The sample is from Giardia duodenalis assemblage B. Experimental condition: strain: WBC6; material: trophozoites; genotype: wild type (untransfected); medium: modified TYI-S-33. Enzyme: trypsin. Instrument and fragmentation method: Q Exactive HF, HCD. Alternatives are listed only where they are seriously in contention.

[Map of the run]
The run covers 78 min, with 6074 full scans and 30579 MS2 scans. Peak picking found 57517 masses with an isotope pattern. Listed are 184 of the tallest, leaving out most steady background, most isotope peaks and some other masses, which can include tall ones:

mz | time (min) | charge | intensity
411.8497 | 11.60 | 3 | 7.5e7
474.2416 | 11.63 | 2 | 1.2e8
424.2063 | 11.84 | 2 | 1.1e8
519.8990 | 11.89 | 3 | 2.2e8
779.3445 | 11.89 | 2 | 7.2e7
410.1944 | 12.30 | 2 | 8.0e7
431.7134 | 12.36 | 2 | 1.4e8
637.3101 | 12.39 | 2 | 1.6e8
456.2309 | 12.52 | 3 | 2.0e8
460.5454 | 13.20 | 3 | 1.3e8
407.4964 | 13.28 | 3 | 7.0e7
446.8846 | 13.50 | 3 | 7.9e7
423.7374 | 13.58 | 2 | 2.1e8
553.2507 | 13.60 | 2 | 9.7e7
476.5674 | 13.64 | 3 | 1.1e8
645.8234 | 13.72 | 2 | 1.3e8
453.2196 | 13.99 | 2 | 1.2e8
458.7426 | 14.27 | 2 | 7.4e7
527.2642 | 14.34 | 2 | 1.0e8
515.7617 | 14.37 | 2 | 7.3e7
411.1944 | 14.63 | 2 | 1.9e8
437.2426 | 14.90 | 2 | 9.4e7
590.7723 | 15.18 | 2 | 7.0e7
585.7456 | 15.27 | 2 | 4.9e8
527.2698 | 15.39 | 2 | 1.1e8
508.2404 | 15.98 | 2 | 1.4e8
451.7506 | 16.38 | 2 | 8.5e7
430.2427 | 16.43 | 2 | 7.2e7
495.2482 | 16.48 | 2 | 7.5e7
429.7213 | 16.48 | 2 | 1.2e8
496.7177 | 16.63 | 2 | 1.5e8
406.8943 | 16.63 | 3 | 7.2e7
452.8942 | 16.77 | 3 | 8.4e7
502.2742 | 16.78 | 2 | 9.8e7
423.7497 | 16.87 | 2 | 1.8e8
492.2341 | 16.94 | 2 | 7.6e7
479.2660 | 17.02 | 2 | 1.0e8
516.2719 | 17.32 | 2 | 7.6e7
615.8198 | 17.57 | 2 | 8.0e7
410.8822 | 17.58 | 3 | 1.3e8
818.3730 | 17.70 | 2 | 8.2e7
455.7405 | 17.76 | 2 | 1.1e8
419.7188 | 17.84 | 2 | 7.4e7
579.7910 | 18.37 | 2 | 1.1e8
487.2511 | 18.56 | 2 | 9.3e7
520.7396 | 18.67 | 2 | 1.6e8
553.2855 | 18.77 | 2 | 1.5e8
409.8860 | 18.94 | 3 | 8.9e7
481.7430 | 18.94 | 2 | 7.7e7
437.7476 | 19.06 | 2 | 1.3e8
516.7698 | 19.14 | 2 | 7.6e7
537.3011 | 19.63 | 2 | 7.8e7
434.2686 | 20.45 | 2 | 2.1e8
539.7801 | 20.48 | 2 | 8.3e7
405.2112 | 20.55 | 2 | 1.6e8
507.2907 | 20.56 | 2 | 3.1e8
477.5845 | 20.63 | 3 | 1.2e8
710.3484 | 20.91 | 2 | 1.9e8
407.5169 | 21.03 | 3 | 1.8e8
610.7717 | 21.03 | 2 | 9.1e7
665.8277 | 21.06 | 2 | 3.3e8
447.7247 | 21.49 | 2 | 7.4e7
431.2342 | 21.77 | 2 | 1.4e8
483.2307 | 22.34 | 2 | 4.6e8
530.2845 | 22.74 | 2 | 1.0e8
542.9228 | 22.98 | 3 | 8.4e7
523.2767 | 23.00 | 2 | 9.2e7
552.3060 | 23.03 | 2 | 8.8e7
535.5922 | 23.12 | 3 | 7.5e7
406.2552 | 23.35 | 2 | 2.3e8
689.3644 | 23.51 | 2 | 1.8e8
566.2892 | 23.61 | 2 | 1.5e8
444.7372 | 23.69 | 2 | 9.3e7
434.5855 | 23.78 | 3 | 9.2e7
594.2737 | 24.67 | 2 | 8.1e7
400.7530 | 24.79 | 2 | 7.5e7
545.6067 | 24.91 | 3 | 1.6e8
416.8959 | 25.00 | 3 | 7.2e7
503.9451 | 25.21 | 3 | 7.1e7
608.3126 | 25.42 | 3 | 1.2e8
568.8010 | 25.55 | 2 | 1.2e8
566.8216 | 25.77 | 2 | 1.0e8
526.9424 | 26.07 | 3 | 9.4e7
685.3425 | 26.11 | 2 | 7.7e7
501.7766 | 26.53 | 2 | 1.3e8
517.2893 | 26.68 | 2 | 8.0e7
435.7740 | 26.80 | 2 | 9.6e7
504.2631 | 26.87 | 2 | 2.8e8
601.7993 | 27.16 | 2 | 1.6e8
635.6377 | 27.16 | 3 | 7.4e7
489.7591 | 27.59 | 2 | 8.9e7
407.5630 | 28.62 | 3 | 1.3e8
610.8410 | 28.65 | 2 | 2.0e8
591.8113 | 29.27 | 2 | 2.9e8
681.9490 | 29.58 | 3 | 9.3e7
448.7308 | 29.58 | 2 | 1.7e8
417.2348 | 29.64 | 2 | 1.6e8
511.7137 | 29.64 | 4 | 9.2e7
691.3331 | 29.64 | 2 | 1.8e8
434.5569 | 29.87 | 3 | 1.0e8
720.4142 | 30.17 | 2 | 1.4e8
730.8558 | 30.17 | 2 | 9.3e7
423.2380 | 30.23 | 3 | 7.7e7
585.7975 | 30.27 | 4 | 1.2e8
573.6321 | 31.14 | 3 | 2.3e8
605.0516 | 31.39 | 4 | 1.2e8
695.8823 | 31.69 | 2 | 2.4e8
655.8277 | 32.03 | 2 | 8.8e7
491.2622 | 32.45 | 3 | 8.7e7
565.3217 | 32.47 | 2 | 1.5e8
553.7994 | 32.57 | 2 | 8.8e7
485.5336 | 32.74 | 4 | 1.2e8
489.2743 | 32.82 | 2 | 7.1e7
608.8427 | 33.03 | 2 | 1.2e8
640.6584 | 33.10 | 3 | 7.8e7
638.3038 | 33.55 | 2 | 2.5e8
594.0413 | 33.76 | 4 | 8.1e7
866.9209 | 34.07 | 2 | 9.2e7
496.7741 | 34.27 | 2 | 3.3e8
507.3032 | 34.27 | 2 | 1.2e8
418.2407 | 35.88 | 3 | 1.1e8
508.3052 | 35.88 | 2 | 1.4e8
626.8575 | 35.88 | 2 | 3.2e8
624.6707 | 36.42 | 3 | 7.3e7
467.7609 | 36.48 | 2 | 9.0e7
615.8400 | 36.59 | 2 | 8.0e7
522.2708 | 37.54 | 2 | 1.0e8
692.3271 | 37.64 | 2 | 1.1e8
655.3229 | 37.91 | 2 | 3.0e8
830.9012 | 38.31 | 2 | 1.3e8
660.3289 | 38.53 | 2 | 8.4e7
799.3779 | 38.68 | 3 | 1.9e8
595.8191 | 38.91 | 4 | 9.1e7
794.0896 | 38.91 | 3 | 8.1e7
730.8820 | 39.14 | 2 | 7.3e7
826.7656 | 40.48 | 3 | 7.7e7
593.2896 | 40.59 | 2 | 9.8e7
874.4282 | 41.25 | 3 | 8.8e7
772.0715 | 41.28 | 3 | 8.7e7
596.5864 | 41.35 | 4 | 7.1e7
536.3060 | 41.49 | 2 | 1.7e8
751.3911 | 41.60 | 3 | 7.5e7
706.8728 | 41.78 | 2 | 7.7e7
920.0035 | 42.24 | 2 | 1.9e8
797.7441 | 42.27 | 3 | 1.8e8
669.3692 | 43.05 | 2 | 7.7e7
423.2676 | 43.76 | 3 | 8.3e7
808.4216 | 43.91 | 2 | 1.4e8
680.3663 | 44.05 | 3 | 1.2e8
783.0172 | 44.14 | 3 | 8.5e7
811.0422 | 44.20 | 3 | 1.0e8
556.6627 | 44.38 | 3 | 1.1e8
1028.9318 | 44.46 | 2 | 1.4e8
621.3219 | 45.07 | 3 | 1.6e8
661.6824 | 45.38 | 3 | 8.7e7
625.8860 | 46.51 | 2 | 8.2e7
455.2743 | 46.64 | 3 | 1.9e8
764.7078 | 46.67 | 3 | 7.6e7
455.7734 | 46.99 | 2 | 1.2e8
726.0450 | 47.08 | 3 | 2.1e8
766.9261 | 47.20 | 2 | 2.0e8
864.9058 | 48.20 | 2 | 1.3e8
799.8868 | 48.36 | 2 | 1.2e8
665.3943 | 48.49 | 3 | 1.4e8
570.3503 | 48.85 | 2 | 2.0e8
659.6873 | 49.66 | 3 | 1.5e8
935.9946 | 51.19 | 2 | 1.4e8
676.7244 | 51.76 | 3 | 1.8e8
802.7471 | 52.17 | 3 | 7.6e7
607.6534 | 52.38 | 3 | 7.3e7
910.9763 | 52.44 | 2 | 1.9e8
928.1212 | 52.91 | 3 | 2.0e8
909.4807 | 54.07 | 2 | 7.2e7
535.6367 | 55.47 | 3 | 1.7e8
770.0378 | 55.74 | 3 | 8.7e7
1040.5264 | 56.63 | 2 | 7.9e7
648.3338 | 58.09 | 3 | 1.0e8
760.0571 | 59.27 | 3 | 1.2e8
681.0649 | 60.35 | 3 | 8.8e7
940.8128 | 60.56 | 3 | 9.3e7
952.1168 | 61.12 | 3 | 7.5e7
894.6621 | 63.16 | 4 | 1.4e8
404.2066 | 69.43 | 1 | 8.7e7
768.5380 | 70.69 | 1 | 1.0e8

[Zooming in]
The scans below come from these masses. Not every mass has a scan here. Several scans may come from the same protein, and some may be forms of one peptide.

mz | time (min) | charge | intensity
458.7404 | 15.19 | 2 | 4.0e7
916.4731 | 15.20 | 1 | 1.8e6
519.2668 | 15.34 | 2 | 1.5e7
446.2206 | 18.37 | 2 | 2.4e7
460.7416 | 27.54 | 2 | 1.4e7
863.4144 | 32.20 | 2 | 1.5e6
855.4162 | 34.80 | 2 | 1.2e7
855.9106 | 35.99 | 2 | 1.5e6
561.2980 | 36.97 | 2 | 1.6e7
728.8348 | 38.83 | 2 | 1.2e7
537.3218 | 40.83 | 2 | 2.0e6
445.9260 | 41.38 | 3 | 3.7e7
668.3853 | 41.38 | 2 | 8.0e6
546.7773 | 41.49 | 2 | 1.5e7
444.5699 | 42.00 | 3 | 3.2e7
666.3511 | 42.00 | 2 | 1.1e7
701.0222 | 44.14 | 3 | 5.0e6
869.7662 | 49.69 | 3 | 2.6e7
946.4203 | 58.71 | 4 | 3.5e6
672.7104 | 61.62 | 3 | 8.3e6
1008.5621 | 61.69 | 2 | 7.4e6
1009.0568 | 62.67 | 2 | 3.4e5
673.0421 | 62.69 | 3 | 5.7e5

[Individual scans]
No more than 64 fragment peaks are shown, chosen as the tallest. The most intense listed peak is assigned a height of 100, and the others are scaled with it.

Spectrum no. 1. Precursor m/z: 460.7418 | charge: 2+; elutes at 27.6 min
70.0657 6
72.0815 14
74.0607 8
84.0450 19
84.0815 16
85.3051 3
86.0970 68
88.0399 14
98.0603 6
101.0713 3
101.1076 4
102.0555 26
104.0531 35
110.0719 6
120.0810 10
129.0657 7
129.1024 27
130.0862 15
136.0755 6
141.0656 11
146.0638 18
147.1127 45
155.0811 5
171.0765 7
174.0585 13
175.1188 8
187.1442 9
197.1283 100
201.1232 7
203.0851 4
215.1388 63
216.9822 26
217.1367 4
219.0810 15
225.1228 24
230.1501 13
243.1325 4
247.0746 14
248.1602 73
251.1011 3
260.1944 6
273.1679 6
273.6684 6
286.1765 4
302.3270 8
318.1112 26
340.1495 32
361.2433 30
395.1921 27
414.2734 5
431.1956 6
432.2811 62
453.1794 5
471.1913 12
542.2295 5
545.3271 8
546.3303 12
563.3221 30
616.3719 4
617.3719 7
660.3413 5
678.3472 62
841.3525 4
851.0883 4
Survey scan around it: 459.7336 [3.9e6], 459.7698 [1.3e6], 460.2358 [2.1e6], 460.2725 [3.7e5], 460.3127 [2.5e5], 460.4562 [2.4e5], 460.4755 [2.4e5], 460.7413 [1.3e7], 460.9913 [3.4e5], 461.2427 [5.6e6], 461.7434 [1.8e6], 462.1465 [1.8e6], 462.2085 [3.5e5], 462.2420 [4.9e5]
Suggested sequence: ELDMALTK [99%]
Identified fragments:
147.1127  y1
248.1602  y2
361.2433  y3
432.2811  y4
563.3221  y5
678.3472  y6
243.1325  b2
129.1024  y1-H2O
130.0862  y1-NH3
230.1501  y2-H2O
414.2734  y4-H2O
660.3413  y6-H2O
225.1228  b2-H2O
340.1495  b3-H2O
471.1913  b4-H2O
542.2295  b5-H2O
102.0555  a1
215.1388  a2
203.0851  internal-MA
219.0810  internal-DM-CO
247.0746  internal-DM
286.1765  internal-ALT
318.1112  internal-DMA
431.1956  internal-LDMA
74.0607  imm T
84.0450  imm E-H2O
84.0815  imm K-NH3
86.0970  imm L/I
88.0399  imm D
101.1076  imm K
104.0531  imm M

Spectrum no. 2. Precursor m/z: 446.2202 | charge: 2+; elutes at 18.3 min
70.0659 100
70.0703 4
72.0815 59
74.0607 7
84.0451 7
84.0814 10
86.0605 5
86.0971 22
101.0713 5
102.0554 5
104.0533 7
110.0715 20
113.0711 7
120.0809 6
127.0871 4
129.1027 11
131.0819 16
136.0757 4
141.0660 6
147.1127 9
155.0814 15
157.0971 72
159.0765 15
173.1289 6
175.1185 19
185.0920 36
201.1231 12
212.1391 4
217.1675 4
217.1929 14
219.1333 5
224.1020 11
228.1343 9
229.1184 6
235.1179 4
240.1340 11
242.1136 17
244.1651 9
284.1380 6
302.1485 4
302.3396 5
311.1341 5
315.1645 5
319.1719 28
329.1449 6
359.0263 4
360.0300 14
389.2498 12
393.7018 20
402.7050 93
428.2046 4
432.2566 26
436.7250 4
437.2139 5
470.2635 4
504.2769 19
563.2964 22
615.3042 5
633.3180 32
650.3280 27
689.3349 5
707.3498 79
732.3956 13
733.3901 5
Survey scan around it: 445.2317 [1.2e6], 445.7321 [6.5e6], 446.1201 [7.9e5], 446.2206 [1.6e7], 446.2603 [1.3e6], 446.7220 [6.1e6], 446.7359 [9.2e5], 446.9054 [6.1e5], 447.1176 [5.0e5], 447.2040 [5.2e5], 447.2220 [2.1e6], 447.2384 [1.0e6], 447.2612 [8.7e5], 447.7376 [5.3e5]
Suggested sequence: SPGSMLGSR [99%]
Identified fragments:
175.1185  y1
319.1719  y3
432.2566  y4
563.2964  y5
650.3280  y6
707.3498  y7
402.7050  y8++
185.0920  b2
242.1136  b3
329.1449  b4
302.1485  y3-NH3
689.3349  y7-H2O
393.7018  y8-H2O++
224.1020  b3-H2O
311.1341  b4-H2O
157.0971  a2
437.2139  p-H2O++
127.0871  internal-PG-CO
155.0814  internal-PG
70.0659  imm P
86.0971  imm L/I
104.0533  imm M

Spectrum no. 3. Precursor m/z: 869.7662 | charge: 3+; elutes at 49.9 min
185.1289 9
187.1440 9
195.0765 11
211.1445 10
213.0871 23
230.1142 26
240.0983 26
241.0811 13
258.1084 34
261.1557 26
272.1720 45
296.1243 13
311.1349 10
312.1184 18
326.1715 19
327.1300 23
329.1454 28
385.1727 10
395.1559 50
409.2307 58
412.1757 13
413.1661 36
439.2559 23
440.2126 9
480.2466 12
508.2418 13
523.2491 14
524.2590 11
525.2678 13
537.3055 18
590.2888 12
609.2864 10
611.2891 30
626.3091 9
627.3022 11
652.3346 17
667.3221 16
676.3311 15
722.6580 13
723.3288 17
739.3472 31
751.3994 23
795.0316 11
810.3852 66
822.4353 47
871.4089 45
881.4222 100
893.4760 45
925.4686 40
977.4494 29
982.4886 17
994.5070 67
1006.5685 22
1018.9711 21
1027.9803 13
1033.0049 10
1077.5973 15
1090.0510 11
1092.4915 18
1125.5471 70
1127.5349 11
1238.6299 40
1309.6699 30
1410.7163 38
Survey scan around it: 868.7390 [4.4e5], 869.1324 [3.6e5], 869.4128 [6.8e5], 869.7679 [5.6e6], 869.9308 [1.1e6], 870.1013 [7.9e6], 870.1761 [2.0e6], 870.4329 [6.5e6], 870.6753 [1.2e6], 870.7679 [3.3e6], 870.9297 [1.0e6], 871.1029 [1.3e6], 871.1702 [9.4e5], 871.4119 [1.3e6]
Suggested sequence: QEATLTNPDNLTALMIAAQSDHPR [99%]
Identified fragments:
272.1720  y2
409.2307  y3
524.2590  y4
611.2891  y5
739.3472  y6
810.3852  y7
881.4222  y8
994.5070  y9
1125.5471  y10
1238.6299  y11
1309.6699  y12
1410.7163  y13
925.4686  y17++
982.4886  y18++
1033.0049  y19++
258.1084  b2
329.1454  b3
240.0983  b2-H2O
241.0811  b2-NH3
311.1349  b3-H2O
312.1184  b3-NH3
413.1661  b4-NH3
525.2678  b5-H2O
626.3091  b6-H2O
627.3022  b6-NH3
230.1142  a2
185.1289  internal-AL
213.0871  internal-PD
327.1300  internal-NPD
440.2126  internal-PDNL

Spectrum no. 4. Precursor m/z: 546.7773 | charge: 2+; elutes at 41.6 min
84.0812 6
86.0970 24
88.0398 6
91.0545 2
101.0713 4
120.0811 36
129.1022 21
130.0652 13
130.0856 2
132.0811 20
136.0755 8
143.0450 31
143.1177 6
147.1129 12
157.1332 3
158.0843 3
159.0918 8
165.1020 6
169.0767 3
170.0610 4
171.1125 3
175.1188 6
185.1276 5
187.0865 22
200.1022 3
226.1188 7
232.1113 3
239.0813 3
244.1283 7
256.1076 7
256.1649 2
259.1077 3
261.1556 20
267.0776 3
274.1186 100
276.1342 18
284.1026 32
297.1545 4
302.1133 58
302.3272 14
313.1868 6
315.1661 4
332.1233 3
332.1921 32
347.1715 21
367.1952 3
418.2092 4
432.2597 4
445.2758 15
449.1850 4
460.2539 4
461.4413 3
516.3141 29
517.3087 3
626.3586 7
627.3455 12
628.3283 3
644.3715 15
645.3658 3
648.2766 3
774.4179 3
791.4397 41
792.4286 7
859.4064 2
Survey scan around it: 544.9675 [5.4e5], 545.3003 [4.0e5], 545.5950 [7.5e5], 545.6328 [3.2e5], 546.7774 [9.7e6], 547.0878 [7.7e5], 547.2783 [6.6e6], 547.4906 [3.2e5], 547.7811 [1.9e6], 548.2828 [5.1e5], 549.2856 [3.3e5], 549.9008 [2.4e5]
Suggested sequence: DWFQAIANK [99%]
Identified fragments:
147.1129  y1
261.1556  y2
332.1921  y3
445.2758  y4
516.3141  y5
644.3715  y6
791.4397  y7
302.1133  b2
449.1850  b3
648.2766  b5
129.1022  y1-H2O
130.0856  y1-NH3
244.1283  y2-NH3
315.1661  y3-NH3
627.3455  y6-NH3
774.4179  y7-NH3
284.1026  b2-H2O
88.0398  a1
274.1186  a2
157.1332  internal-AI-CO
185.1276  internal-AI
200.1022  internal-QA
256.1649  internal-AIA
276.1342  internal-FQ
313.1868  internal-QAI
347.1715  internal-FQA
460.2539  internal-FQAI
84.0812  imm K-NH3
86.0970  imm L/I
101.0713  imm Q
120.0811  imm F
159.0918  imm W

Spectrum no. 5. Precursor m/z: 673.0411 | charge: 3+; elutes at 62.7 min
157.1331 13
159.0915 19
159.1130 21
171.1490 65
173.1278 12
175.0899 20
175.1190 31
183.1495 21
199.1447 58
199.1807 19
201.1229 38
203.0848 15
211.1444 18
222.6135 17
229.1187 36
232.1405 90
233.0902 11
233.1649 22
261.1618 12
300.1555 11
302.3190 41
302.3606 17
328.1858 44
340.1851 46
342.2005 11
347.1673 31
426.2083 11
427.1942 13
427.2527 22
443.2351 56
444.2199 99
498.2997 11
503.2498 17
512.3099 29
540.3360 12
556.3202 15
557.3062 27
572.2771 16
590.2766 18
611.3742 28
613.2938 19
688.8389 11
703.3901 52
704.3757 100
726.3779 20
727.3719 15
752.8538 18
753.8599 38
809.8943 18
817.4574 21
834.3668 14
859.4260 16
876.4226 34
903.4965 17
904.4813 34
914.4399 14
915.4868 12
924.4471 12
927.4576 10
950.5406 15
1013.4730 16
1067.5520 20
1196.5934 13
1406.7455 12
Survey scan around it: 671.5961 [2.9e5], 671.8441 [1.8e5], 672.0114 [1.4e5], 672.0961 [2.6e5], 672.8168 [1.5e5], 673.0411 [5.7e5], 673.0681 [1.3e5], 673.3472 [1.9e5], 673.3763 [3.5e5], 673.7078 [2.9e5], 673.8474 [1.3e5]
Suggested sequence: VVEVLAPLEYSIFLPN(deam)GR [99%]
Identified fragments:
175.1190  y1
232.1405  y2
347.1673  y3
444.2199  y4
222.6135  y4++
557.3062  y5
704.3757  y6
817.4574  y7
904.4813  y8
1067.5520  y9
1196.5934  y10
1406.7455  y12
199.1447  b2
328.1858  b3
427.2527  b4
540.3360  b5
611.3742  b6
950.5406  b9
426.2083  y4-H2O
427.1942  y4-NH3
590.2766  y10-NH3++
171.1490  a2
173.1278  internal-SI-CO
183.1495  internal-PL-CO
201.1229  internal-SI
211.1444  internal-PL
229.1187  internal-VE
233.1649  internal-IF-CO
261.1618  internal-IF
340.1851  internal-PLE
342.2005  internal-EVL
503.2498  internal-PLEY

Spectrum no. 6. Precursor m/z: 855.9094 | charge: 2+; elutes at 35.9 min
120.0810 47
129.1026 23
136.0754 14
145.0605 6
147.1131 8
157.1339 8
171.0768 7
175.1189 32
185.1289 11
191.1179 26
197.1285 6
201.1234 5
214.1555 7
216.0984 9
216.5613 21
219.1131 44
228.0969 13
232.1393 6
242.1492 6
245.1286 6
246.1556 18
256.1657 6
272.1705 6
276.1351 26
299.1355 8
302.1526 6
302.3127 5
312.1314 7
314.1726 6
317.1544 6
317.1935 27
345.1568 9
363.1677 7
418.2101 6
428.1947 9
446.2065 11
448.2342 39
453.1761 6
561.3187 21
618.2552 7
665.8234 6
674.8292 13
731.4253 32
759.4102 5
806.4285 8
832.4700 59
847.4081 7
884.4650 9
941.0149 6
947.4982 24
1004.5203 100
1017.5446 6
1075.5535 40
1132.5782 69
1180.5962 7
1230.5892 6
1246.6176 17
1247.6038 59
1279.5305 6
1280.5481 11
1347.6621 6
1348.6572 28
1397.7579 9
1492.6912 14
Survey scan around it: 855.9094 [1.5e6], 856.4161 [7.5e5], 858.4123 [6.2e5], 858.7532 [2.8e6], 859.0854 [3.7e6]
Suggested sequence: FAGSTN(deam)GAGDTGLIMAAR [99%]
Identified fragments:
175.1189  y1
246.1556  y2
317.1935  y3
448.2342  y4
561.3187  y5
731.4253  y7
832.4700  y8
947.4982  y9
1004.5203  y10
1075.5535  y11
1132.5782  y12
1247.6038  y13
1348.6572  y14
674.8292  y14++
1492.6912  y16
219.1131  b2
276.1351  b3
363.1677  b4
1230.5892  y13-NH3
665.8234  y14-H2O++
345.1568  b4-H2O
446.2065  b5-H2O
618.2552  b7-H2O
191.1179  a2
145.0605  internal-GS
216.0984  internal-AGS
120.0810  imm F

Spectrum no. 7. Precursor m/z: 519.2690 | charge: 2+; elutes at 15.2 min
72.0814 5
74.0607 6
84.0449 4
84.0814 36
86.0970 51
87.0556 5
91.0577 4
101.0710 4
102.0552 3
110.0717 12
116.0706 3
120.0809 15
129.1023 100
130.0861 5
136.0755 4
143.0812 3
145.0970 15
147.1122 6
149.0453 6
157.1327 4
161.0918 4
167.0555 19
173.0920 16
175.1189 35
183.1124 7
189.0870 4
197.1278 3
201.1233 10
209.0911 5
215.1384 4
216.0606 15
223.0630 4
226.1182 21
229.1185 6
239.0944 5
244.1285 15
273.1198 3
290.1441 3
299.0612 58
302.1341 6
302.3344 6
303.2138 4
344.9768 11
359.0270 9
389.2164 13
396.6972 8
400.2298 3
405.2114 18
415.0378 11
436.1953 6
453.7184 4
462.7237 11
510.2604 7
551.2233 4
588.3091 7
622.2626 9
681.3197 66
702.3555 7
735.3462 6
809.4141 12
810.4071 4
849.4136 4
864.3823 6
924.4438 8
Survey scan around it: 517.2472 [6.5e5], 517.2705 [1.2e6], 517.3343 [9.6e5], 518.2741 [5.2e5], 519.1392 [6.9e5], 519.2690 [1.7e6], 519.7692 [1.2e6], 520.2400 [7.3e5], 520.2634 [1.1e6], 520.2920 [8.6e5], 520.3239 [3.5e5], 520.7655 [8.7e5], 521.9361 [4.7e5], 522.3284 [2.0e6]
Suggested sequence: LDKYEVDR [99%]
Identified fragments:
175.1189  y1
290.1441  y2
389.2164  y3
681.3197  y5
809.4141  y6
405.2114  y6++
924.4438  y7
462.7237  y7++
229.1185  b2
273.1198  y2-NH3
396.6972  y6-NH3++
453.7184  y7-H2O++
201.1233  a2
510.2604  p-H2O++
72.0814  imm V
84.0449  imm E-H2O
84.0814  imm K-NH3
86.0970  imm L/I
102.0552  imm E
136.0755  imm Y

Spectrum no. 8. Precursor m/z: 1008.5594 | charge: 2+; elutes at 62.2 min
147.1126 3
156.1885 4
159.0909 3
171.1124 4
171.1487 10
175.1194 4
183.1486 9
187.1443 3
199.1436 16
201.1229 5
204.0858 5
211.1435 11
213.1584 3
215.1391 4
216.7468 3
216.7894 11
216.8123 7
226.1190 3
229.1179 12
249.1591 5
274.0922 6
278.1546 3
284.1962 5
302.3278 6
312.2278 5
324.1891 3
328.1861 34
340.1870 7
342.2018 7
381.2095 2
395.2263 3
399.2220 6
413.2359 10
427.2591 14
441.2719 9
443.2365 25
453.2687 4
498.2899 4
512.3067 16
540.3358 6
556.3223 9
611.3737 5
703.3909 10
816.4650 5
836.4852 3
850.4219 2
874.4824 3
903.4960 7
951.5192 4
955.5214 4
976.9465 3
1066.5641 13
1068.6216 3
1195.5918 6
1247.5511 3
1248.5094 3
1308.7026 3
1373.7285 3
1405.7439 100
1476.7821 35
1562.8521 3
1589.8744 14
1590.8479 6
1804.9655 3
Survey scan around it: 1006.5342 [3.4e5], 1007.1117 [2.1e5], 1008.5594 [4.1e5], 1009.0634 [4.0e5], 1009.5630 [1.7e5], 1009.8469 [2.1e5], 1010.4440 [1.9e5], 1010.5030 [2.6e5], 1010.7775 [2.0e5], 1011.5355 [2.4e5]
Compared with scan 5, the neutral mass is about 1.00 Da lighter. Recurring here: scan 5's b2, b3, b4, b5, b6 and y1. Moved by the same mass: scan 5's y5 to 556.3223, y6 to 703.3909, y7 to 816.4650, y8 to 903.4960, y9 to 1066.5641.
Suggested sequence: VVEVLAPLEYSIFLPNGR [99%]
Identified fragments:
175.1194  y1
443.2365  y4
556.3223  y5
703.3909  y6
816.4650  y7
903.4960  y8
1066.5641  y9
1195.5918  y10
1308.7026  y11
1405.7439  y12
1476.7821  y13
1589.8744  y14
199.1436  b2
328.1861  b3
427.2591  b4
540.3358  b5
611.3737  b6
171.1487  a2
183.1486  internal-PL-CO
201.1229  internal-SI
211.1435  internal-PL
213.1584  internal-VL
229.1179  internal-VE
284.1962  internal-VLA
324.1891  internal-EVL-H2O
340.1870  internal-PLE
342.2018  internal-EVL
413.2359  internal-EVLA
441.2719  internal-VEVL

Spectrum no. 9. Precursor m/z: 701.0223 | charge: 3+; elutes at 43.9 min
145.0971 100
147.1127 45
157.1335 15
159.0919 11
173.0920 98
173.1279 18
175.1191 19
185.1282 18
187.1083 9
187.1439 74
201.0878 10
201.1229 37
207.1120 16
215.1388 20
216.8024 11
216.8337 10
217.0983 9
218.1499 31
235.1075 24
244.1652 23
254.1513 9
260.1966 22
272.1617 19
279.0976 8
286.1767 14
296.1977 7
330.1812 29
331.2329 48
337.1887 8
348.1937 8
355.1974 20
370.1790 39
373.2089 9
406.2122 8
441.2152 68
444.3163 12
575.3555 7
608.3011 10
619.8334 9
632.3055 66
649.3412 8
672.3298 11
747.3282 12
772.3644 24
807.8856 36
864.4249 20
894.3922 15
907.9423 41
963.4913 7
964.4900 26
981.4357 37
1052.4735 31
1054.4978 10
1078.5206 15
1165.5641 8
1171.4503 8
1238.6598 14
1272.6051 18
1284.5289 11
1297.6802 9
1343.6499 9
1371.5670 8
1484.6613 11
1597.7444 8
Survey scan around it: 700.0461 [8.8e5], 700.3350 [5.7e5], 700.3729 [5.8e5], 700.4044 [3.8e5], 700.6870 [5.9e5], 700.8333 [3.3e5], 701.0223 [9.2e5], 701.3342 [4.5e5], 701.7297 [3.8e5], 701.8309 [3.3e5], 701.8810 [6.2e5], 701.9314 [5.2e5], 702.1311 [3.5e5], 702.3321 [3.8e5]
Suggested sequence: TALSLAAEAGHDEC(cam)VMILAK via the M+1 peak [99%]
Identified fragments:
147.1127  y1
218.1499  y2
331.2329  y3
444.3163  y4
575.3555  y5
963.4913  y8
1078.5206  y9
608.3011  y10++
1272.6051  y11
1343.6499  y12
672.3298  y12++
772.3644  y14++
807.8856  y15++
864.4249  y16++
907.9423  y17++
964.4900  y18++
173.0920  b2
286.1767  b3
373.2089  b4
201.1229  y2-NH3
1597.7444  y15-NH3
355.1974  b4-H2O
145.0971  a2
157.1335  internal-AL-CO
185.1282  internal-AL
201.0878  internal-AE
254.1513  internal-ALS-H2O
272.1617  internal-ALS

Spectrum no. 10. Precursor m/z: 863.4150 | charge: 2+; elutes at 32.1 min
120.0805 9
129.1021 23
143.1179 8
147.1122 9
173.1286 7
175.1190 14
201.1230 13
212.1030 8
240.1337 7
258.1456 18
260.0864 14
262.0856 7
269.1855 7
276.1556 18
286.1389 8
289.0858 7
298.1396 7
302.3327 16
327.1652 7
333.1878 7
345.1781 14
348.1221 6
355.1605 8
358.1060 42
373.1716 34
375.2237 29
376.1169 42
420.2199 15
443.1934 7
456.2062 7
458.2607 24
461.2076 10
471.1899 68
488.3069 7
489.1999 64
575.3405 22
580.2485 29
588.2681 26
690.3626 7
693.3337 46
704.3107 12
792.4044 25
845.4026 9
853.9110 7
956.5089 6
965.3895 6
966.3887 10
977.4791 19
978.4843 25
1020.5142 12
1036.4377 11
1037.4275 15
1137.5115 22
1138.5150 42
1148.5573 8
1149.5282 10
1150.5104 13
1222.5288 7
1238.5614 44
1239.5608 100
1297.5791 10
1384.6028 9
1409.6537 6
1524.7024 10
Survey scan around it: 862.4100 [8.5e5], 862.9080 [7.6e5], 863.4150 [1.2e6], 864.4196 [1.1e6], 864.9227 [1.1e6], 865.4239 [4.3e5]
Suggested sequence: FAGSTNGAGDTGLIM(ox)AAR [90%]
Identified fragments:
175.1190  y1
1020.5142  y10
1148.5573  y12
1036.4377  b12
1149.5282  b13
1409.6537  b15
120.0805  imm F
Further peaks fit a co-eluting peptide: LSDGITC(cam)NAVLC(cam)SGTR/2 at m/z 862.41, with b2 201.1230, y3 333.1878, b4 373.1716, y4 420.2199, y5 580.2485, y6 693.3337, y7 792.4044, y9 977.4791, y10 1137.5115, y11 1238.5614

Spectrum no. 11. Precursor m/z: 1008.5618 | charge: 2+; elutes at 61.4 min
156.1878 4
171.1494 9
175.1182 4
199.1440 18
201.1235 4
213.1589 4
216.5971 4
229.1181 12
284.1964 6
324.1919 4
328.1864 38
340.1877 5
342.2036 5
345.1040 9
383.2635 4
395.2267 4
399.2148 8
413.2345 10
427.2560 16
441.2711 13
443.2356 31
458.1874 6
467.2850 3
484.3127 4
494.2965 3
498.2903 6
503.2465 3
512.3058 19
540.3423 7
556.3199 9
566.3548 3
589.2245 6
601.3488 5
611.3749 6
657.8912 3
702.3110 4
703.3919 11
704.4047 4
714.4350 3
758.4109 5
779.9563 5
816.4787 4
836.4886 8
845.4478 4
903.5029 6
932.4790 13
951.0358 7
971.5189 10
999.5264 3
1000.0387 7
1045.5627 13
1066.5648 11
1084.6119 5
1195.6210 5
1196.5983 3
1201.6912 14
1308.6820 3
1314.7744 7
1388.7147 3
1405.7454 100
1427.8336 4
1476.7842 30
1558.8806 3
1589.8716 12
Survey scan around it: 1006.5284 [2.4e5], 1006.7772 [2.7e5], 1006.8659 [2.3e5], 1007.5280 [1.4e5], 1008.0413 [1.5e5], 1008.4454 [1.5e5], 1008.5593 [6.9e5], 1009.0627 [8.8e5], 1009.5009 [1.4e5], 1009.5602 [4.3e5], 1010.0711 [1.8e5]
The same precursor as scan 8. Recurring here: scan 8's y6, y7, y8, y9, y11, y12, y13 and y14.
Suggested sequence: VVEVLAPLEYSIFLPNGR [99%]
Identified fragments:
175.1182  y1
443.2356  y4
556.3199  y5
703.3919  y6
816.4787  y7
903.5029  y8
1066.5648  y9
1195.6210  y10
1308.6820  y11
1405.7454  y12
1476.7842  y13
1589.8716  y14
199.1440  b2
328.1864  b3
427.2560  b4
540.3423  b5
611.3749  b6
1388.7147  y12-NH3
171.1494  a2
1000.0387  p-NH3++
201.1235  internal-SI
213.1589  internal-VL
229.1181  internal-VE
284.1964  internal-VLA
324.1919  internal-EVL-H2O
340.1877  internal-PLE
342.2036  internal-EVL
441.2711  internal-VEVL
503.2465  internal-PLEY

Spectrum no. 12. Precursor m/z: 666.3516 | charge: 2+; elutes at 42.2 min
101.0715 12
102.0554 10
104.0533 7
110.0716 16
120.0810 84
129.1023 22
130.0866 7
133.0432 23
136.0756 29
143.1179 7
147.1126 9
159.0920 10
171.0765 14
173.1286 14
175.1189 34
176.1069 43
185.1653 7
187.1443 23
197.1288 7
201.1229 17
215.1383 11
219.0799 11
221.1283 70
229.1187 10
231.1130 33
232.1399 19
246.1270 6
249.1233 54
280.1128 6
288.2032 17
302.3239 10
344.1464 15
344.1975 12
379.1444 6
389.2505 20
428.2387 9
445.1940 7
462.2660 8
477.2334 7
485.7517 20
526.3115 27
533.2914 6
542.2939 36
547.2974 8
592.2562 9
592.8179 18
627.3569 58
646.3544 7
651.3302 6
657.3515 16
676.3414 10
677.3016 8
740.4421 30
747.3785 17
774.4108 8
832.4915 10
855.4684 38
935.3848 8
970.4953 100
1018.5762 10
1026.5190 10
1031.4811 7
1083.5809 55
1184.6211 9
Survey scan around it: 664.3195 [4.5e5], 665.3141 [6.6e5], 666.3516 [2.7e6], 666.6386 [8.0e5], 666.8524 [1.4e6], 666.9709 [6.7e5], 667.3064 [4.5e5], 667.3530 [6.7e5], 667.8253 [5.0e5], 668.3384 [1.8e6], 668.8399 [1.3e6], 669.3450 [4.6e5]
Suggested sequence: FTIDDITHTLR [99%]
Identified fragments:
175.1189  y1
288.2032  y2
389.2505  y3
526.3115  y4
627.3569  y5
740.4421  y6
855.4684  y7
428.2387  y7++
970.4953  y8
485.7517  y8++
1083.5809  y9
542.2939  y9++
1184.6211  y10
592.8179  y10++
249.1233  b2
477.2334  b4
592.2562  b5
533.2914  y9-H2O++
231.1130  b2-H2O
344.1975  b3-H2O
221.1283  a2
657.3515  p-H2O++
187.1443  internal-TI-CO
197.1288  internal-TI-H2O
201.1229  internal-ID-CO
215.1383  internal-TI
229.1187  internal-ID
344.1464  internal-IDD
445.1940  internal-TIDD
110.0716  imm H
120.0810  imm F

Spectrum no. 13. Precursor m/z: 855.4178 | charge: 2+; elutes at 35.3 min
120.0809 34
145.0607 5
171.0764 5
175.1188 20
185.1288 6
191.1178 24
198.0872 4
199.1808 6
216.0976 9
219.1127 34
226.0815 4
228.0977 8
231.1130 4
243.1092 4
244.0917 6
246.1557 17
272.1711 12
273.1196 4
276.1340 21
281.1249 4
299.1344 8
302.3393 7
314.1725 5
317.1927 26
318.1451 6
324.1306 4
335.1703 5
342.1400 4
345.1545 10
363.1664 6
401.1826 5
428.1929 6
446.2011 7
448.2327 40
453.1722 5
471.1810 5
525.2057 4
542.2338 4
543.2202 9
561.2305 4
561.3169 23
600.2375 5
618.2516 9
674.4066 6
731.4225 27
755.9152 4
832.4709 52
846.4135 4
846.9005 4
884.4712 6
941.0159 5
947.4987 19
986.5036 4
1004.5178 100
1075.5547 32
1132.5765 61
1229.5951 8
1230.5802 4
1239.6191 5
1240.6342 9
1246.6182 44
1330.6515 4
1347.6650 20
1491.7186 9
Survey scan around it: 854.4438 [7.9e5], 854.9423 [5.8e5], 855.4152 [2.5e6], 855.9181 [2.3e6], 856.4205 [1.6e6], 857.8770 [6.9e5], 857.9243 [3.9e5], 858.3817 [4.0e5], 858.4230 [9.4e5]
Against scan 6, this peptide measures about 0.98 Da lighter. The peaks in common include scan 6's y4, y5, y7, y8, y9, y10, y11 and y12. Shifted by that mass: that scan's y13 to 1246.6182, y14 to 1347.6650, y16 to 1491.7186.
Suggested sequence: FAGSTNGAGDTGLIMAAR [99%]
Identified fragments:
175.1188  y1
246.1557  y2
317.1927  y3
448.2327  y4
561.3169  y5
674.4066  y6
731.4225  y7
832.4709  y8
947.4987  y9
1004.5178  y10
1075.5547  y11
1132.5765  y12
1246.6182  y13
1347.6650  y14
1491.7186  y16
219.1127  b2
276.1340  b3
363.1664  b4
986.5036  y10-H2O
1229.5951  y13-NH3
1330.6515  y14-NH3
345.1545  b4-H2O
446.2011  b5-H2O
561.2305  b6-NH3
618.2516  b7-NH3
191.1178  a2
335.1703  a4
846.4135  p-H2O++
846.9005  p-NH3++
145.0607  internal-GS
198.0872  internal-TN-H2O
216.0976  internal-TN
243.1092  internal-NGA
244.0917  internal-AGD
273.1196  internal-TNG
120.0809  imm F

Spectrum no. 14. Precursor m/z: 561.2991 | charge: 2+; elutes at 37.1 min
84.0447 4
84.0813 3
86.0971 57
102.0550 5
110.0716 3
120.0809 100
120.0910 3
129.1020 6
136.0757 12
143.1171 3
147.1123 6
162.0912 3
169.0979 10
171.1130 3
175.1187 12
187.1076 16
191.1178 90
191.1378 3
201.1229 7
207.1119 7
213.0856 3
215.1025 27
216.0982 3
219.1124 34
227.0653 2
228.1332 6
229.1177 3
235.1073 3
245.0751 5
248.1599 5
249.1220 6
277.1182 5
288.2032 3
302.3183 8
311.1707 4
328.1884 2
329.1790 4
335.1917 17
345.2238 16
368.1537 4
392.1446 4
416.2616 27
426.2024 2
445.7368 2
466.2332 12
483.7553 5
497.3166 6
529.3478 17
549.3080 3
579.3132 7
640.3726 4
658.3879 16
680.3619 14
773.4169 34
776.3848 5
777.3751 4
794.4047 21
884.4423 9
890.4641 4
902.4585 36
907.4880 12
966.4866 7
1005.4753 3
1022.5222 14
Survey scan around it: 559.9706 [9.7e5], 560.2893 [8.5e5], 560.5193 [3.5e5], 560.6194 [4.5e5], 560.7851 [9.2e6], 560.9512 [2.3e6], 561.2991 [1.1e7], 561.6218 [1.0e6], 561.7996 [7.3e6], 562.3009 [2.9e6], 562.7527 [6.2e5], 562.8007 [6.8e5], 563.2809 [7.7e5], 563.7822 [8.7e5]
Suggested sequence: VDLNTLMSTK [99%]
Identified fragments:
147.1123  y1
248.1599  y2
335.1917  y3
466.2332  y4
579.3132  y5
680.3619  y6
794.4047  y7
907.4880  y8
1022.5222  y9
215.1025  b2
328.1884  b3
129.1020  y1-H2O
777.3751  y7-NH3
890.4641  y8-NH3
445.7368  y8-NH3++
187.1076  a2
311.1707  internal-LNT-H2O
329.1790  internal-LNT
84.0813  imm K-NH3
86.0971  imm L/I
Further peaks fit a co-eluting peptide: AFEDELAGLR/2 at m/z 560.79, with y1 175.1187, b2 219.1124, y2 288.2032, y3 345.2238, y4 416.2616, y5 529.3478, y6 658.3879, y7 773.4169, y8 902.4585

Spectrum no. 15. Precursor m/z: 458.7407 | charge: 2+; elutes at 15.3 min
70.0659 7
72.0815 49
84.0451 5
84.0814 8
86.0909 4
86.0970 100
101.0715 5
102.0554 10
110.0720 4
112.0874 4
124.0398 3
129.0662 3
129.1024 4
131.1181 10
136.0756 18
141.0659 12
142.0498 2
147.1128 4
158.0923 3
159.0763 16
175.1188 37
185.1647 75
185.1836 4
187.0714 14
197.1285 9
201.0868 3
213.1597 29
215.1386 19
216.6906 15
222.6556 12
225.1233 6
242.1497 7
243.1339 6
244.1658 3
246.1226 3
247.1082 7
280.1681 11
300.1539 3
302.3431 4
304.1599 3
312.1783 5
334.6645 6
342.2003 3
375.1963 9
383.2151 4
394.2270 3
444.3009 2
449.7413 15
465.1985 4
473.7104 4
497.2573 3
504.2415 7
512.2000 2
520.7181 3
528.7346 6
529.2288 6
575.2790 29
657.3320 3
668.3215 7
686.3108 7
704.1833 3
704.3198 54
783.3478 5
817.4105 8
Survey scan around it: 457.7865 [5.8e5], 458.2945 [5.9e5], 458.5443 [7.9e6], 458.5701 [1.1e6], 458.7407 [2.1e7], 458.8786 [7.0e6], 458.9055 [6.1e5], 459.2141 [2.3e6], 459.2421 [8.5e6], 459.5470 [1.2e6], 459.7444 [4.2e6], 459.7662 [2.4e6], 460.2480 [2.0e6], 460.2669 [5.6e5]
Suggested sequence: VLEAEAER [99%]
Identified fragments:
175.1188  y1
304.1599  y2
375.1963  y3
504.2415  y4
575.2790  y5
704.3198  y6
817.4105  y7
213.1597  b2
342.2003  b3
158.0923  y1-NH3
686.3108  y6-H2O
185.1647  a2
201.0868  internal-EA
215.1386  internal-LE-CO
225.1233  internal-LE-H2O
243.1339  internal-LE
72.0815  imm V
84.0451  imm E-H2O
86.0970  imm L/I
102.0554  imm E
112.0874  imm R-NH3

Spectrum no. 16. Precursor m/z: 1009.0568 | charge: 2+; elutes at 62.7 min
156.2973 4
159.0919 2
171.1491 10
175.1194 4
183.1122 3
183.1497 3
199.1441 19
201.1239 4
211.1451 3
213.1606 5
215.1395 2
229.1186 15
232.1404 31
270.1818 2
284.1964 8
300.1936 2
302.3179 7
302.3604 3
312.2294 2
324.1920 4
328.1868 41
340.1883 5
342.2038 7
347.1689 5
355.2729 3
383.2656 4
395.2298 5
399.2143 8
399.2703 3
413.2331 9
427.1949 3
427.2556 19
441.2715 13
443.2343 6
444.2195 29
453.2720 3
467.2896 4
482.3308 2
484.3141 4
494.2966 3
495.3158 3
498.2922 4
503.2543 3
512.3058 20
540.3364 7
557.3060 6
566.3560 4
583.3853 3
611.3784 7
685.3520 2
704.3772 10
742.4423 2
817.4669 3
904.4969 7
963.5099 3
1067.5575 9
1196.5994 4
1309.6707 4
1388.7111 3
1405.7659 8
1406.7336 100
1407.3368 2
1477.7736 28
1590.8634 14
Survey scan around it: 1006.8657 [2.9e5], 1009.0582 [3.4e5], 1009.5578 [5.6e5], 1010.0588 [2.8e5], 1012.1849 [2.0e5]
The same neutral mass as scan 5, in a different charge state and at about the same time. Shared peaks include scan 5's y4, y5, y6, y7, y8, y9, y10 and y12.
Suggested sequence: VVEVLAPLEYSIFLPN(deam)GR [99%]
Identified fragments:
175.1194  y1
232.1404  y2
347.1689  y3
444.2195  y4
557.3060  y5
704.3772  y6
817.4669  y7
904.4969  y8
1067.5575  y9
1196.5994  y10
1309.6707  y11
1406.7336  y12
1477.7736  y13
1590.8634  y14
199.1441  b2
328.1868  b3
427.2556  b4
540.3364  b5
611.3784  b6
427.1949  y4-NH3
1388.7111  y12-H2O
171.1491  a2
300.1936  a3
583.3853  a6
183.1122  internal-SI-H2O
183.1497  internal-PL-CO
201.1239  internal-SI
211.1451  internal-PL
213.1606  internal-VL
229.1186  internal-VE
284.1964  internal-VLA
324.1920  internal-EVL-H2O
340.1883  internal-PLE
342.2038  internal-EVL
441.2715  internal-VEVL
503.2543  internal-PLEY

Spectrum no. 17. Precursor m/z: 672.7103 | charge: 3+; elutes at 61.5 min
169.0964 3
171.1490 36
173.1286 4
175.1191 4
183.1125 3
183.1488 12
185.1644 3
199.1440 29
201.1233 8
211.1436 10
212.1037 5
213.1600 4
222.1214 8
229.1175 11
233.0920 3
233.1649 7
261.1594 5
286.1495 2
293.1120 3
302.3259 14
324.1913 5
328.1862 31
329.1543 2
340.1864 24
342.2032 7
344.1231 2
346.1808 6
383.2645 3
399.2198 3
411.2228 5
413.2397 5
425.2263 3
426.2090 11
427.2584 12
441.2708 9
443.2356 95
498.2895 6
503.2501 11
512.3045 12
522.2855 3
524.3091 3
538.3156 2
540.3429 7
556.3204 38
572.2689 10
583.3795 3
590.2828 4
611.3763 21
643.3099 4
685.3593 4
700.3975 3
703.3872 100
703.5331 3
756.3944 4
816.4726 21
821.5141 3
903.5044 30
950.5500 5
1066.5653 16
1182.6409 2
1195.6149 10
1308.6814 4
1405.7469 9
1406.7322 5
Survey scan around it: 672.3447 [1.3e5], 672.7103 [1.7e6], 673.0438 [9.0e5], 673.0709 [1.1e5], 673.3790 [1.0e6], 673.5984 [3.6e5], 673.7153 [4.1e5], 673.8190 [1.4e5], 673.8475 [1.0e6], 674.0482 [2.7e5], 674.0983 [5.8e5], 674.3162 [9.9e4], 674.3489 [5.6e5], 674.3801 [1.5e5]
Same neutral mass as scan 11, at another charge and at about the same time. Recurring here: that scan's y4, y5, y6, y7, y8, y9, y10 and y12.
Suggested sequence: VVEVLAPLEYSIFLPNGR [99%]
Identified fragments:
175.1191  y1
346.1808  y3
443.2356  y4
222.1214  y4++
556.3204  y5
703.3872  y6
816.4726  y7
903.5044  y8
1066.5653  y9
1195.6149  y10
1405.7469  y12
199.1440  b2
328.1862  b3
427.2584  b4
540.3429  b5
611.3763  b6
821.5141  b8
950.5500  b9
329.1543  y3-NH3
425.2263  y4-H2O
426.2090  y4-NH3
1182.6409  b11-H2O
171.1490  a2
583.3795  a6
169.0964  internal-AP
173.1286  internal-SI-CO
183.1125  internal-SI-H2O
183.1488  internal-PL-CO
185.1644  internal-VL-CO
201.1233  internal-SI
211.1436  internal-PL
212.1037  internal-PN
213.1600  internal-VL
229.1175  internal-VE
233.1649  internal-IF-CO
261.1594  internal-IF
293.1120  internal-EY
324.1913  internal-EVL-H2O
340.1864  internal-PLE
342.2032  internal-EVL
411.2228  internal-APLE
413.2397  internal-EVLA
441.2708  internal-VEVL
503.2501  internal-PLEY
590.2828  internal-PLEYS

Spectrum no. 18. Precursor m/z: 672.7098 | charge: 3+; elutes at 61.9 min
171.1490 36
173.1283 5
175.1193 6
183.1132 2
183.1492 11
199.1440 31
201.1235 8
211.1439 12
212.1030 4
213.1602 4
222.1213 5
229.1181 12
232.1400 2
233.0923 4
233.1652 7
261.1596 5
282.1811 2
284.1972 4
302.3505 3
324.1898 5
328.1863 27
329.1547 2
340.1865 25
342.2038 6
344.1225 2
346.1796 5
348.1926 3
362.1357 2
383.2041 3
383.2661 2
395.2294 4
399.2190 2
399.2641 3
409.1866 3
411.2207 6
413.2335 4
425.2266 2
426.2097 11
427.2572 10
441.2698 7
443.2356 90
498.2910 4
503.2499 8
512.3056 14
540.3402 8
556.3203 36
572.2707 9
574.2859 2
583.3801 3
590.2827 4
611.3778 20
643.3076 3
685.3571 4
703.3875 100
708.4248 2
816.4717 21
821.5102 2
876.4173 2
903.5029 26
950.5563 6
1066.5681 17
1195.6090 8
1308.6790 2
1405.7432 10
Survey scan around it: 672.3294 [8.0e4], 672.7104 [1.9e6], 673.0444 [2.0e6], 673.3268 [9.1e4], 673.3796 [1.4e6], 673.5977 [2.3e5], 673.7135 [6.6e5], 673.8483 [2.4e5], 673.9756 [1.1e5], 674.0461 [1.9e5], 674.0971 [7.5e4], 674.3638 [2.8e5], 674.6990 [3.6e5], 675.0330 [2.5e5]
Same neutral mass as scan 11, in a different charge state and at about the same time. Shared peaks include that scan's y4, y5, y6, y7, y8, y9, y10 and y12.
Suggested sequence: VVEVLAPLEYSIFLPNGR [99%]
Identified fragments:
175.1193  y1
232.1400  y2
346.1796  y3
443.2356  y4
222.1213  y4++
556.3203  y5
703.3875  y6
816.4717  y7
903.5029  y8
1066.5681  y9
1195.6090  y10
1405.7432  y12
199.1440  b2
328.1863  b3
427.2572  b4
540.3402  b5
611.3778  b6
708.4248  b7
821.5102  b8
950.5563  b9
329.1547  y3-NH3
425.2266  y4-H2O
426.2097  y4-NH3
171.1490  a2
583.3801  a6
173.1283  internal-SI-CO
183.1132  internal-SI-H2O
183.1492  internal-PL-CO
201.1235  internal-SI
211.1439  internal-PL
212.1030  internal-PN
213.1602  internal-VL
229.1181  internal-VE
233.1652  internal-IF-CO
261.1596  internal-IF
282.1811  internal-LAP
284.1972  internal-VLA
324.1898  internal-EVL-H2O
340.1865  internal-PLE
342.2038  internal-EVL
348.1926  internal-SIF
411.2207  internal-APLE
441.2698  internal-VEVL
503.2499  internal-PLEY
590.2827  internal-PLEYS

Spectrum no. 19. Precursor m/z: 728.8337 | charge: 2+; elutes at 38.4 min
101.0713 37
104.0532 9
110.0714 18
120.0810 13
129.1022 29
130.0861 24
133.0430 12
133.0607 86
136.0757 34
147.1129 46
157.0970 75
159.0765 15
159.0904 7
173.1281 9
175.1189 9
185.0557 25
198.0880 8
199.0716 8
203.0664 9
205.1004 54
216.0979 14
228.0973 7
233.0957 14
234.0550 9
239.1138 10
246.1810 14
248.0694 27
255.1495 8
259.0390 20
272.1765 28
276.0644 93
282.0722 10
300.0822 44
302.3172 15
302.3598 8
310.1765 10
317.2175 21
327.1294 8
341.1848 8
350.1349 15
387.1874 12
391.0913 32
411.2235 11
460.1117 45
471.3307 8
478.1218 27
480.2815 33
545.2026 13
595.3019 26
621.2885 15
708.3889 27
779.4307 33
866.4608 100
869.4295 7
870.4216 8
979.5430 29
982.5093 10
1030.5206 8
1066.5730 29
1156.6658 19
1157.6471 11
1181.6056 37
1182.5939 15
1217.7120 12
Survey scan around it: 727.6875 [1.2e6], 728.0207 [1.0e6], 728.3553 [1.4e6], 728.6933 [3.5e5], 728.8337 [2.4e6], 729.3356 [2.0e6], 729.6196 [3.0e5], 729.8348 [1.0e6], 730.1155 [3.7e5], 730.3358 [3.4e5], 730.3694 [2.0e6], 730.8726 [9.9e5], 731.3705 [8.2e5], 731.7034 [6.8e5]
Suggested sequence: DC(cam)DSLSALDYAVK [99%]
Identified fragments:
147.1129  y1
246.1810  y2
317.2175  y3
480.2815  y4
595.3019  y5
708.3889  y6
779.4307  y7
866.4608  y8
979.5430  y9
1066.5730  y10
1181.6056  y11
276.0644  b2
391.0913  b3
478.1218  b4
129.1022  y1-H2O
130.0861  y1-NH3
460.1117  b4-H2O
248.0694  a2
159.0765  internal-SA
185.0557  internal-DS-H2O
203.0664  internal-DS
350.1349  internal-DYA
387.1874  internal-SALD
133.0430  imm C(cam)
136.0757  imm Y

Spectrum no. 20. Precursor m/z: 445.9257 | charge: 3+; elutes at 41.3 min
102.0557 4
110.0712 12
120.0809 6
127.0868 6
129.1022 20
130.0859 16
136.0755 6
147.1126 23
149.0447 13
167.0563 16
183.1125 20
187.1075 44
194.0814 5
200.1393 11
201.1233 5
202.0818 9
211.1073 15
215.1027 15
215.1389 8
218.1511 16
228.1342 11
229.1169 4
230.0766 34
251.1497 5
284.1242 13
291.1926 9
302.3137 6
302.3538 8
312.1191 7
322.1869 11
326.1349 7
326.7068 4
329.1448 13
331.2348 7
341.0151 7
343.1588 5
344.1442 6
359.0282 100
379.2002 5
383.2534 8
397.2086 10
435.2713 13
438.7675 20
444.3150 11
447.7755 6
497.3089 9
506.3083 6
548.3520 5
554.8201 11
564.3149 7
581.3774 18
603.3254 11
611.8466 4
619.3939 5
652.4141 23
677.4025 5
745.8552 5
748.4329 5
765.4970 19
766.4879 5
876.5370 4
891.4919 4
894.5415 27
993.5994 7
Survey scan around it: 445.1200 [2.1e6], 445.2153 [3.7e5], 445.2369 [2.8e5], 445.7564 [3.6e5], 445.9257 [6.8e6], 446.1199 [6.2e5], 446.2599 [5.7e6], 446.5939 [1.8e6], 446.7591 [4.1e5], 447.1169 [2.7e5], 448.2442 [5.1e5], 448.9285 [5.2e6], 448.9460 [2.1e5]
Suggested sequence: LNDVELAHLLAK [99%]
Identified fragments:
147.1126  y1
218.1511  y2
331.2348  y3
444.3150  y4
581.3774  y5
291.1926  y5++
652.4141  y6
326.7068  y6++
765.4970  y7
383.2534  y7++
894.5415  y8
447.7755  y8++
993.5994  y9
497.3089  y9++
554.8201  y10++
611.8466  y11++
228.1342  b2
343.1588  b3
129.1022  y1-H2O
130.0859  y1-NH3
201.1233  y2-NH3
876.5370  y8-H2O
438.7675  y8-H2O++
603.3254  y11-NH3++
211.1073  b2-NH3
326.1349  b3-NH3
200.1393  a2
187.1075  internal-DV-CO
202.0818  internal-ND-CO
215.1027  internal-DV
229.1169  internal-VE
230.0766  internal-ND
251.1497  internal-HL
322.1869  internal-LAH
329.1448  internal-NDV
344.1442  internal-DVE
435.2713  internal-LAHL
102.0557  imm E
110.0712  imm H

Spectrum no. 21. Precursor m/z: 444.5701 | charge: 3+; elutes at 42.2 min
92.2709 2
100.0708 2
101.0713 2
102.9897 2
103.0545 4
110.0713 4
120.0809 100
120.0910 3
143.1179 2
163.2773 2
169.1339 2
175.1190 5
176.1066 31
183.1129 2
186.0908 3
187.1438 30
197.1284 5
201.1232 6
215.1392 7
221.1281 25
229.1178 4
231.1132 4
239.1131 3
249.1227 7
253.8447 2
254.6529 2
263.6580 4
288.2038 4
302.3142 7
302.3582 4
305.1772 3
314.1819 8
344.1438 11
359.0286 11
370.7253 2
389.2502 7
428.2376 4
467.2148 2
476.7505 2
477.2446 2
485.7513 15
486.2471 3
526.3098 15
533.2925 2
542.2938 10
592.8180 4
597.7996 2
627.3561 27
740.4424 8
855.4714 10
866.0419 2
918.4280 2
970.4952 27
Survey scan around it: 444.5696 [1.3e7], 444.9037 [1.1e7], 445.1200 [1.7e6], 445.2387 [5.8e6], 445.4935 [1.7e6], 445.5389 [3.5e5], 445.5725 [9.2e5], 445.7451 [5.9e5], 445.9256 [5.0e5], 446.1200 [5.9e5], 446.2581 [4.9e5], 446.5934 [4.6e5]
Same neutral mass as scan 12, at another charge and at about the same time. The peaks in common include scan 12's y5, y6, y7, y7++, y8, y8++, y9++ and y10++.
Suggested sequence: FTIDDITHTLR [99%]
Identified fragments:
175.1190  y1
288.2038  y2
389.2502  y3
526.3098  y4
263.6580  y4++
627.3561  y5
314.1819  y5++
740.4424  y6
370.7253  y6++
855.4714  y7
428.2376  y7++
970.4952  y8
485.7513  y8++
542.2938  y9++
592.8180  y10++
249.1227  b2
254.6529  y4-H2O++
305.1772  y5-H2O++
476.7505  y8-H2O++
533.2925  y9-H2O++
231.1132  b2-H2O
221.1281  a2
187.1438  internal-TI-CO
197.1284  internal-TI-H2O
201.1232  internal-ID-CO
215.1392  internal-TI
229.1178  internal-ID
239.1131  internal-TH
344.1438  internal-IDD
110.0713  imm H
120.0809  imm F

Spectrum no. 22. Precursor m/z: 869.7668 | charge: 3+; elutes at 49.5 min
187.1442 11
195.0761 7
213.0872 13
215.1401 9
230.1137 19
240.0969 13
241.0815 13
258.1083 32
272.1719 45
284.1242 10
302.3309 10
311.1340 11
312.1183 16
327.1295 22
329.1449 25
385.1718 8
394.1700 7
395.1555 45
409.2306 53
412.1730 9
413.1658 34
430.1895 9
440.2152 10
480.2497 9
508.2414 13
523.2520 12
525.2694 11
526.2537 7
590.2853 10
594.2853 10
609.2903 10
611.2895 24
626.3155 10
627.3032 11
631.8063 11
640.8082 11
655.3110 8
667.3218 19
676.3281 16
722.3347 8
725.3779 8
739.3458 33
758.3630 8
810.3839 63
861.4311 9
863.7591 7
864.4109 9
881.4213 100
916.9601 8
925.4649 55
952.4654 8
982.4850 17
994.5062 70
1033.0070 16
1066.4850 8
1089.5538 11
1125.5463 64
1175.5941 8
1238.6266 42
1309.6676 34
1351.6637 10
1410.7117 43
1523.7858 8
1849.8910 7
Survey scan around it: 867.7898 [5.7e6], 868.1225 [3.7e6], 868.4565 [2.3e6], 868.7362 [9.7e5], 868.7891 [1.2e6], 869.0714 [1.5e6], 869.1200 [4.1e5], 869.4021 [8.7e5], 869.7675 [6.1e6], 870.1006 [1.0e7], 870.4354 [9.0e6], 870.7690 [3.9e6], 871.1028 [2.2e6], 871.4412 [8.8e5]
Same precursor as scan 3 and at about the same time. Shared peaks include that scan's y9, y10, y11, y12, y13, y17++, y18++ and y19++.
Suggested sequence: QEATLTNPDNLTALMIAAQSDHPR [99%]
Identified fragments:
272.1719  y2
409.2306  y3
611.2895  y5
739.3458  y6
810.3839  y7
881.4213  y8
994.5062  y9
1125.5463  y10
1238.6266  y11
1309.6676  y12
1410.7117  y13
1523.7858  y14
925.4649  y17++
982.4850  y18++
1033.0070  y19++
1089.5538  y20++
1175.5941  y22++
258.1083  b2
329.1449  b3
430.1895  b4
758.3630  b7
240.0969  b2-H2O
241.0815  b2-NH3
311.1340  b3-H2O
312.1183  b3-NH3
413.1658  b4-NH3
525.2694  b5-H2O
526.2537  b5-NH3
626.3155  b6-H2O
627.3032  b6-NH3
1066.4850  b10-H2O
230.1137  a2
863.7591  p-H2O+++
187.1442  internal-TL-CO
213.0872  internal-PD
215.1401  internal-TL
327.1295  internal-NPD
440.2152  internal-PDNL

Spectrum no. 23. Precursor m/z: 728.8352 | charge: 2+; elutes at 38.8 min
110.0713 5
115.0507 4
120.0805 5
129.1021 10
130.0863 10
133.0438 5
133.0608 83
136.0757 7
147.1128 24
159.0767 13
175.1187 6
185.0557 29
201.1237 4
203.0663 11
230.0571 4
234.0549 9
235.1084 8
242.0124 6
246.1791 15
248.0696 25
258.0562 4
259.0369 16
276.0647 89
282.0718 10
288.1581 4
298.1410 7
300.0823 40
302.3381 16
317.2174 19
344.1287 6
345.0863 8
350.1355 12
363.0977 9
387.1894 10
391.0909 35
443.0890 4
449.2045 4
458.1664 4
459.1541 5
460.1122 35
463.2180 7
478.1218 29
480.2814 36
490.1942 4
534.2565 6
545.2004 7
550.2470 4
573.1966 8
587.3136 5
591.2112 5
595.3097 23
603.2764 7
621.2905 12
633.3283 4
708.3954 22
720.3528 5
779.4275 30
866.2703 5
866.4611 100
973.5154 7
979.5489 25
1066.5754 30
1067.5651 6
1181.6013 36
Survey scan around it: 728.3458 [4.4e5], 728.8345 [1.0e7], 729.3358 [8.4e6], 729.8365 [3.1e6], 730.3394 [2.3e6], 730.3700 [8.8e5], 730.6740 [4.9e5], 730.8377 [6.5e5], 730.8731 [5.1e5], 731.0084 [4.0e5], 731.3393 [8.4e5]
The same precursor as scan 19 and at about the same time. Shared peaks include scan 19's y4, y5, y6, y7, y8, y9, y10 and y11.
Suggested sequence: DC(cam)DSLSALDYAVK [99%]
Identified fragments:
147.1128  y1
246.1791  y2
317.2174  y3
480.2814  y4
595.3097  y5
708.3954  y6
779.4275  y7
866.4611  y8
979.5489  y9
1066.5754  y10
1181.6013  y11
276.0647  b2
391.0909  b3
478.1218  b4
591.2112  b5
129.1021  y1-H2O
130.0863  y1-NH3
258.0562  b2-H2O
460.1122  b4-H2O
573.1966  b5-H2O
248.0696  a2
363.0977  a3
159.0767  internal-SA
185.0557  internal-DS-H2O
201.1237  internal-SL
203.0663  internal-DS
235.1084  internal-YA
350.1355  internal-DYA
387.1894  internal-SALD
449.2045  internal-DYAV
463.2180  internal-ALDY
133.0438  imm C(cam)
136.0757  imm Y

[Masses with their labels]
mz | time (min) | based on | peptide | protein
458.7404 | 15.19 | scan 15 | VLEAEAER | Protein 21.1 (A0A132P0C5)
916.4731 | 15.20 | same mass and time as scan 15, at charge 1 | VLEAEAER | Protein 21.1 (A0A132P0C5)
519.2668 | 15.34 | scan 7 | LDKYEVDR | Protein 21.1 (A0A132P0C5)
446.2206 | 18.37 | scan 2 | SPGSMLGSR | Protein 21.1 (A0A132P0C5)
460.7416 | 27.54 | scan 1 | ELDMALTK | Protein 21.1 (A0A132P0C5)
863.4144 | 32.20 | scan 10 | FAGSTNGAGDTGLIM(ox)AAR | Protein 21.1 (A0A132P0C5)
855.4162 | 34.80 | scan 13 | FAGSTNGAGDTGLIMAAR | Protein 21.1 (A0A132P0C5)
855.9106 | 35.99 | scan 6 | FAGSTN(deam)GAGDTGLIMAAR | Protein 21.1 (A0A132P0C5)
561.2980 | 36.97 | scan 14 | VDLNTLMSTK | Protein 21.1 (A0A132P0C5)
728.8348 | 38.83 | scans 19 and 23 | DC(cam)DSLSALDYAVK | Protein 21.1 (A0A132P0C5)
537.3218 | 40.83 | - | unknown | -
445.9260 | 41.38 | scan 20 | LNDVELAHLLAK | Protein 21.1 (A0A132P0C5)
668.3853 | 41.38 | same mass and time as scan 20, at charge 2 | LNDVELAHLLAK | Protein 21.1 (A0A132P0C5)
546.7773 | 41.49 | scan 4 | DWFQAIANK | Protein 21.1 (A0A132P0C5)
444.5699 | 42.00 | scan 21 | FTIDDITHTLR | Protein 21.1 (A0A132P0C5)
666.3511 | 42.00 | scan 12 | FTIDDITHTLR | Protein 21.1 (A0A132P0C5)
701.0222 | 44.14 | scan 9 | TALSLAAEAGHDEC(cam)VMILAK via the M+1 peak | Protein 21.1 (A0A132P0C5)
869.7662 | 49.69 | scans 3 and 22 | QEATLTNPDNLTALMIAAQSDHPR | Protein 21.1 (A0A132P0C5)
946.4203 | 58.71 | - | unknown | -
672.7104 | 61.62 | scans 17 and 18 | VVEVLAPLEYSIFLPNGR | Protein 21.1 (A0A132P0C5)
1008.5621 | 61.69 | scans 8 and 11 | VVEVLAPLEYSIFLPNGR | Protein 21.1 (A0A132P0C5)
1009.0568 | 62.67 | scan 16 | VVEVLAPLEYSIFLPN(deam)GR | Protein 21.1 (A0A132P0C5)
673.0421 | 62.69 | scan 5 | VVEVLAPLEYSIFLPN(deam)GR | Protein 21.1 (A0A132P0C5)

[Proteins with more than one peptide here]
- Scans 1, 2, 3, 4, 5, 6, 7, 8, 9, 10, 11, 12, 13, 14, 15, 16, 17, 18, 19, 20, 21, 22 and 23: 13 peptides of Protein 21.1 (QR46_0232, A0A132P0C5). These scans cover residues 8-16, 28-119, 126-138, 154-164, 177-184, 207-215, 259-274 and 360-369 of its 786 residues.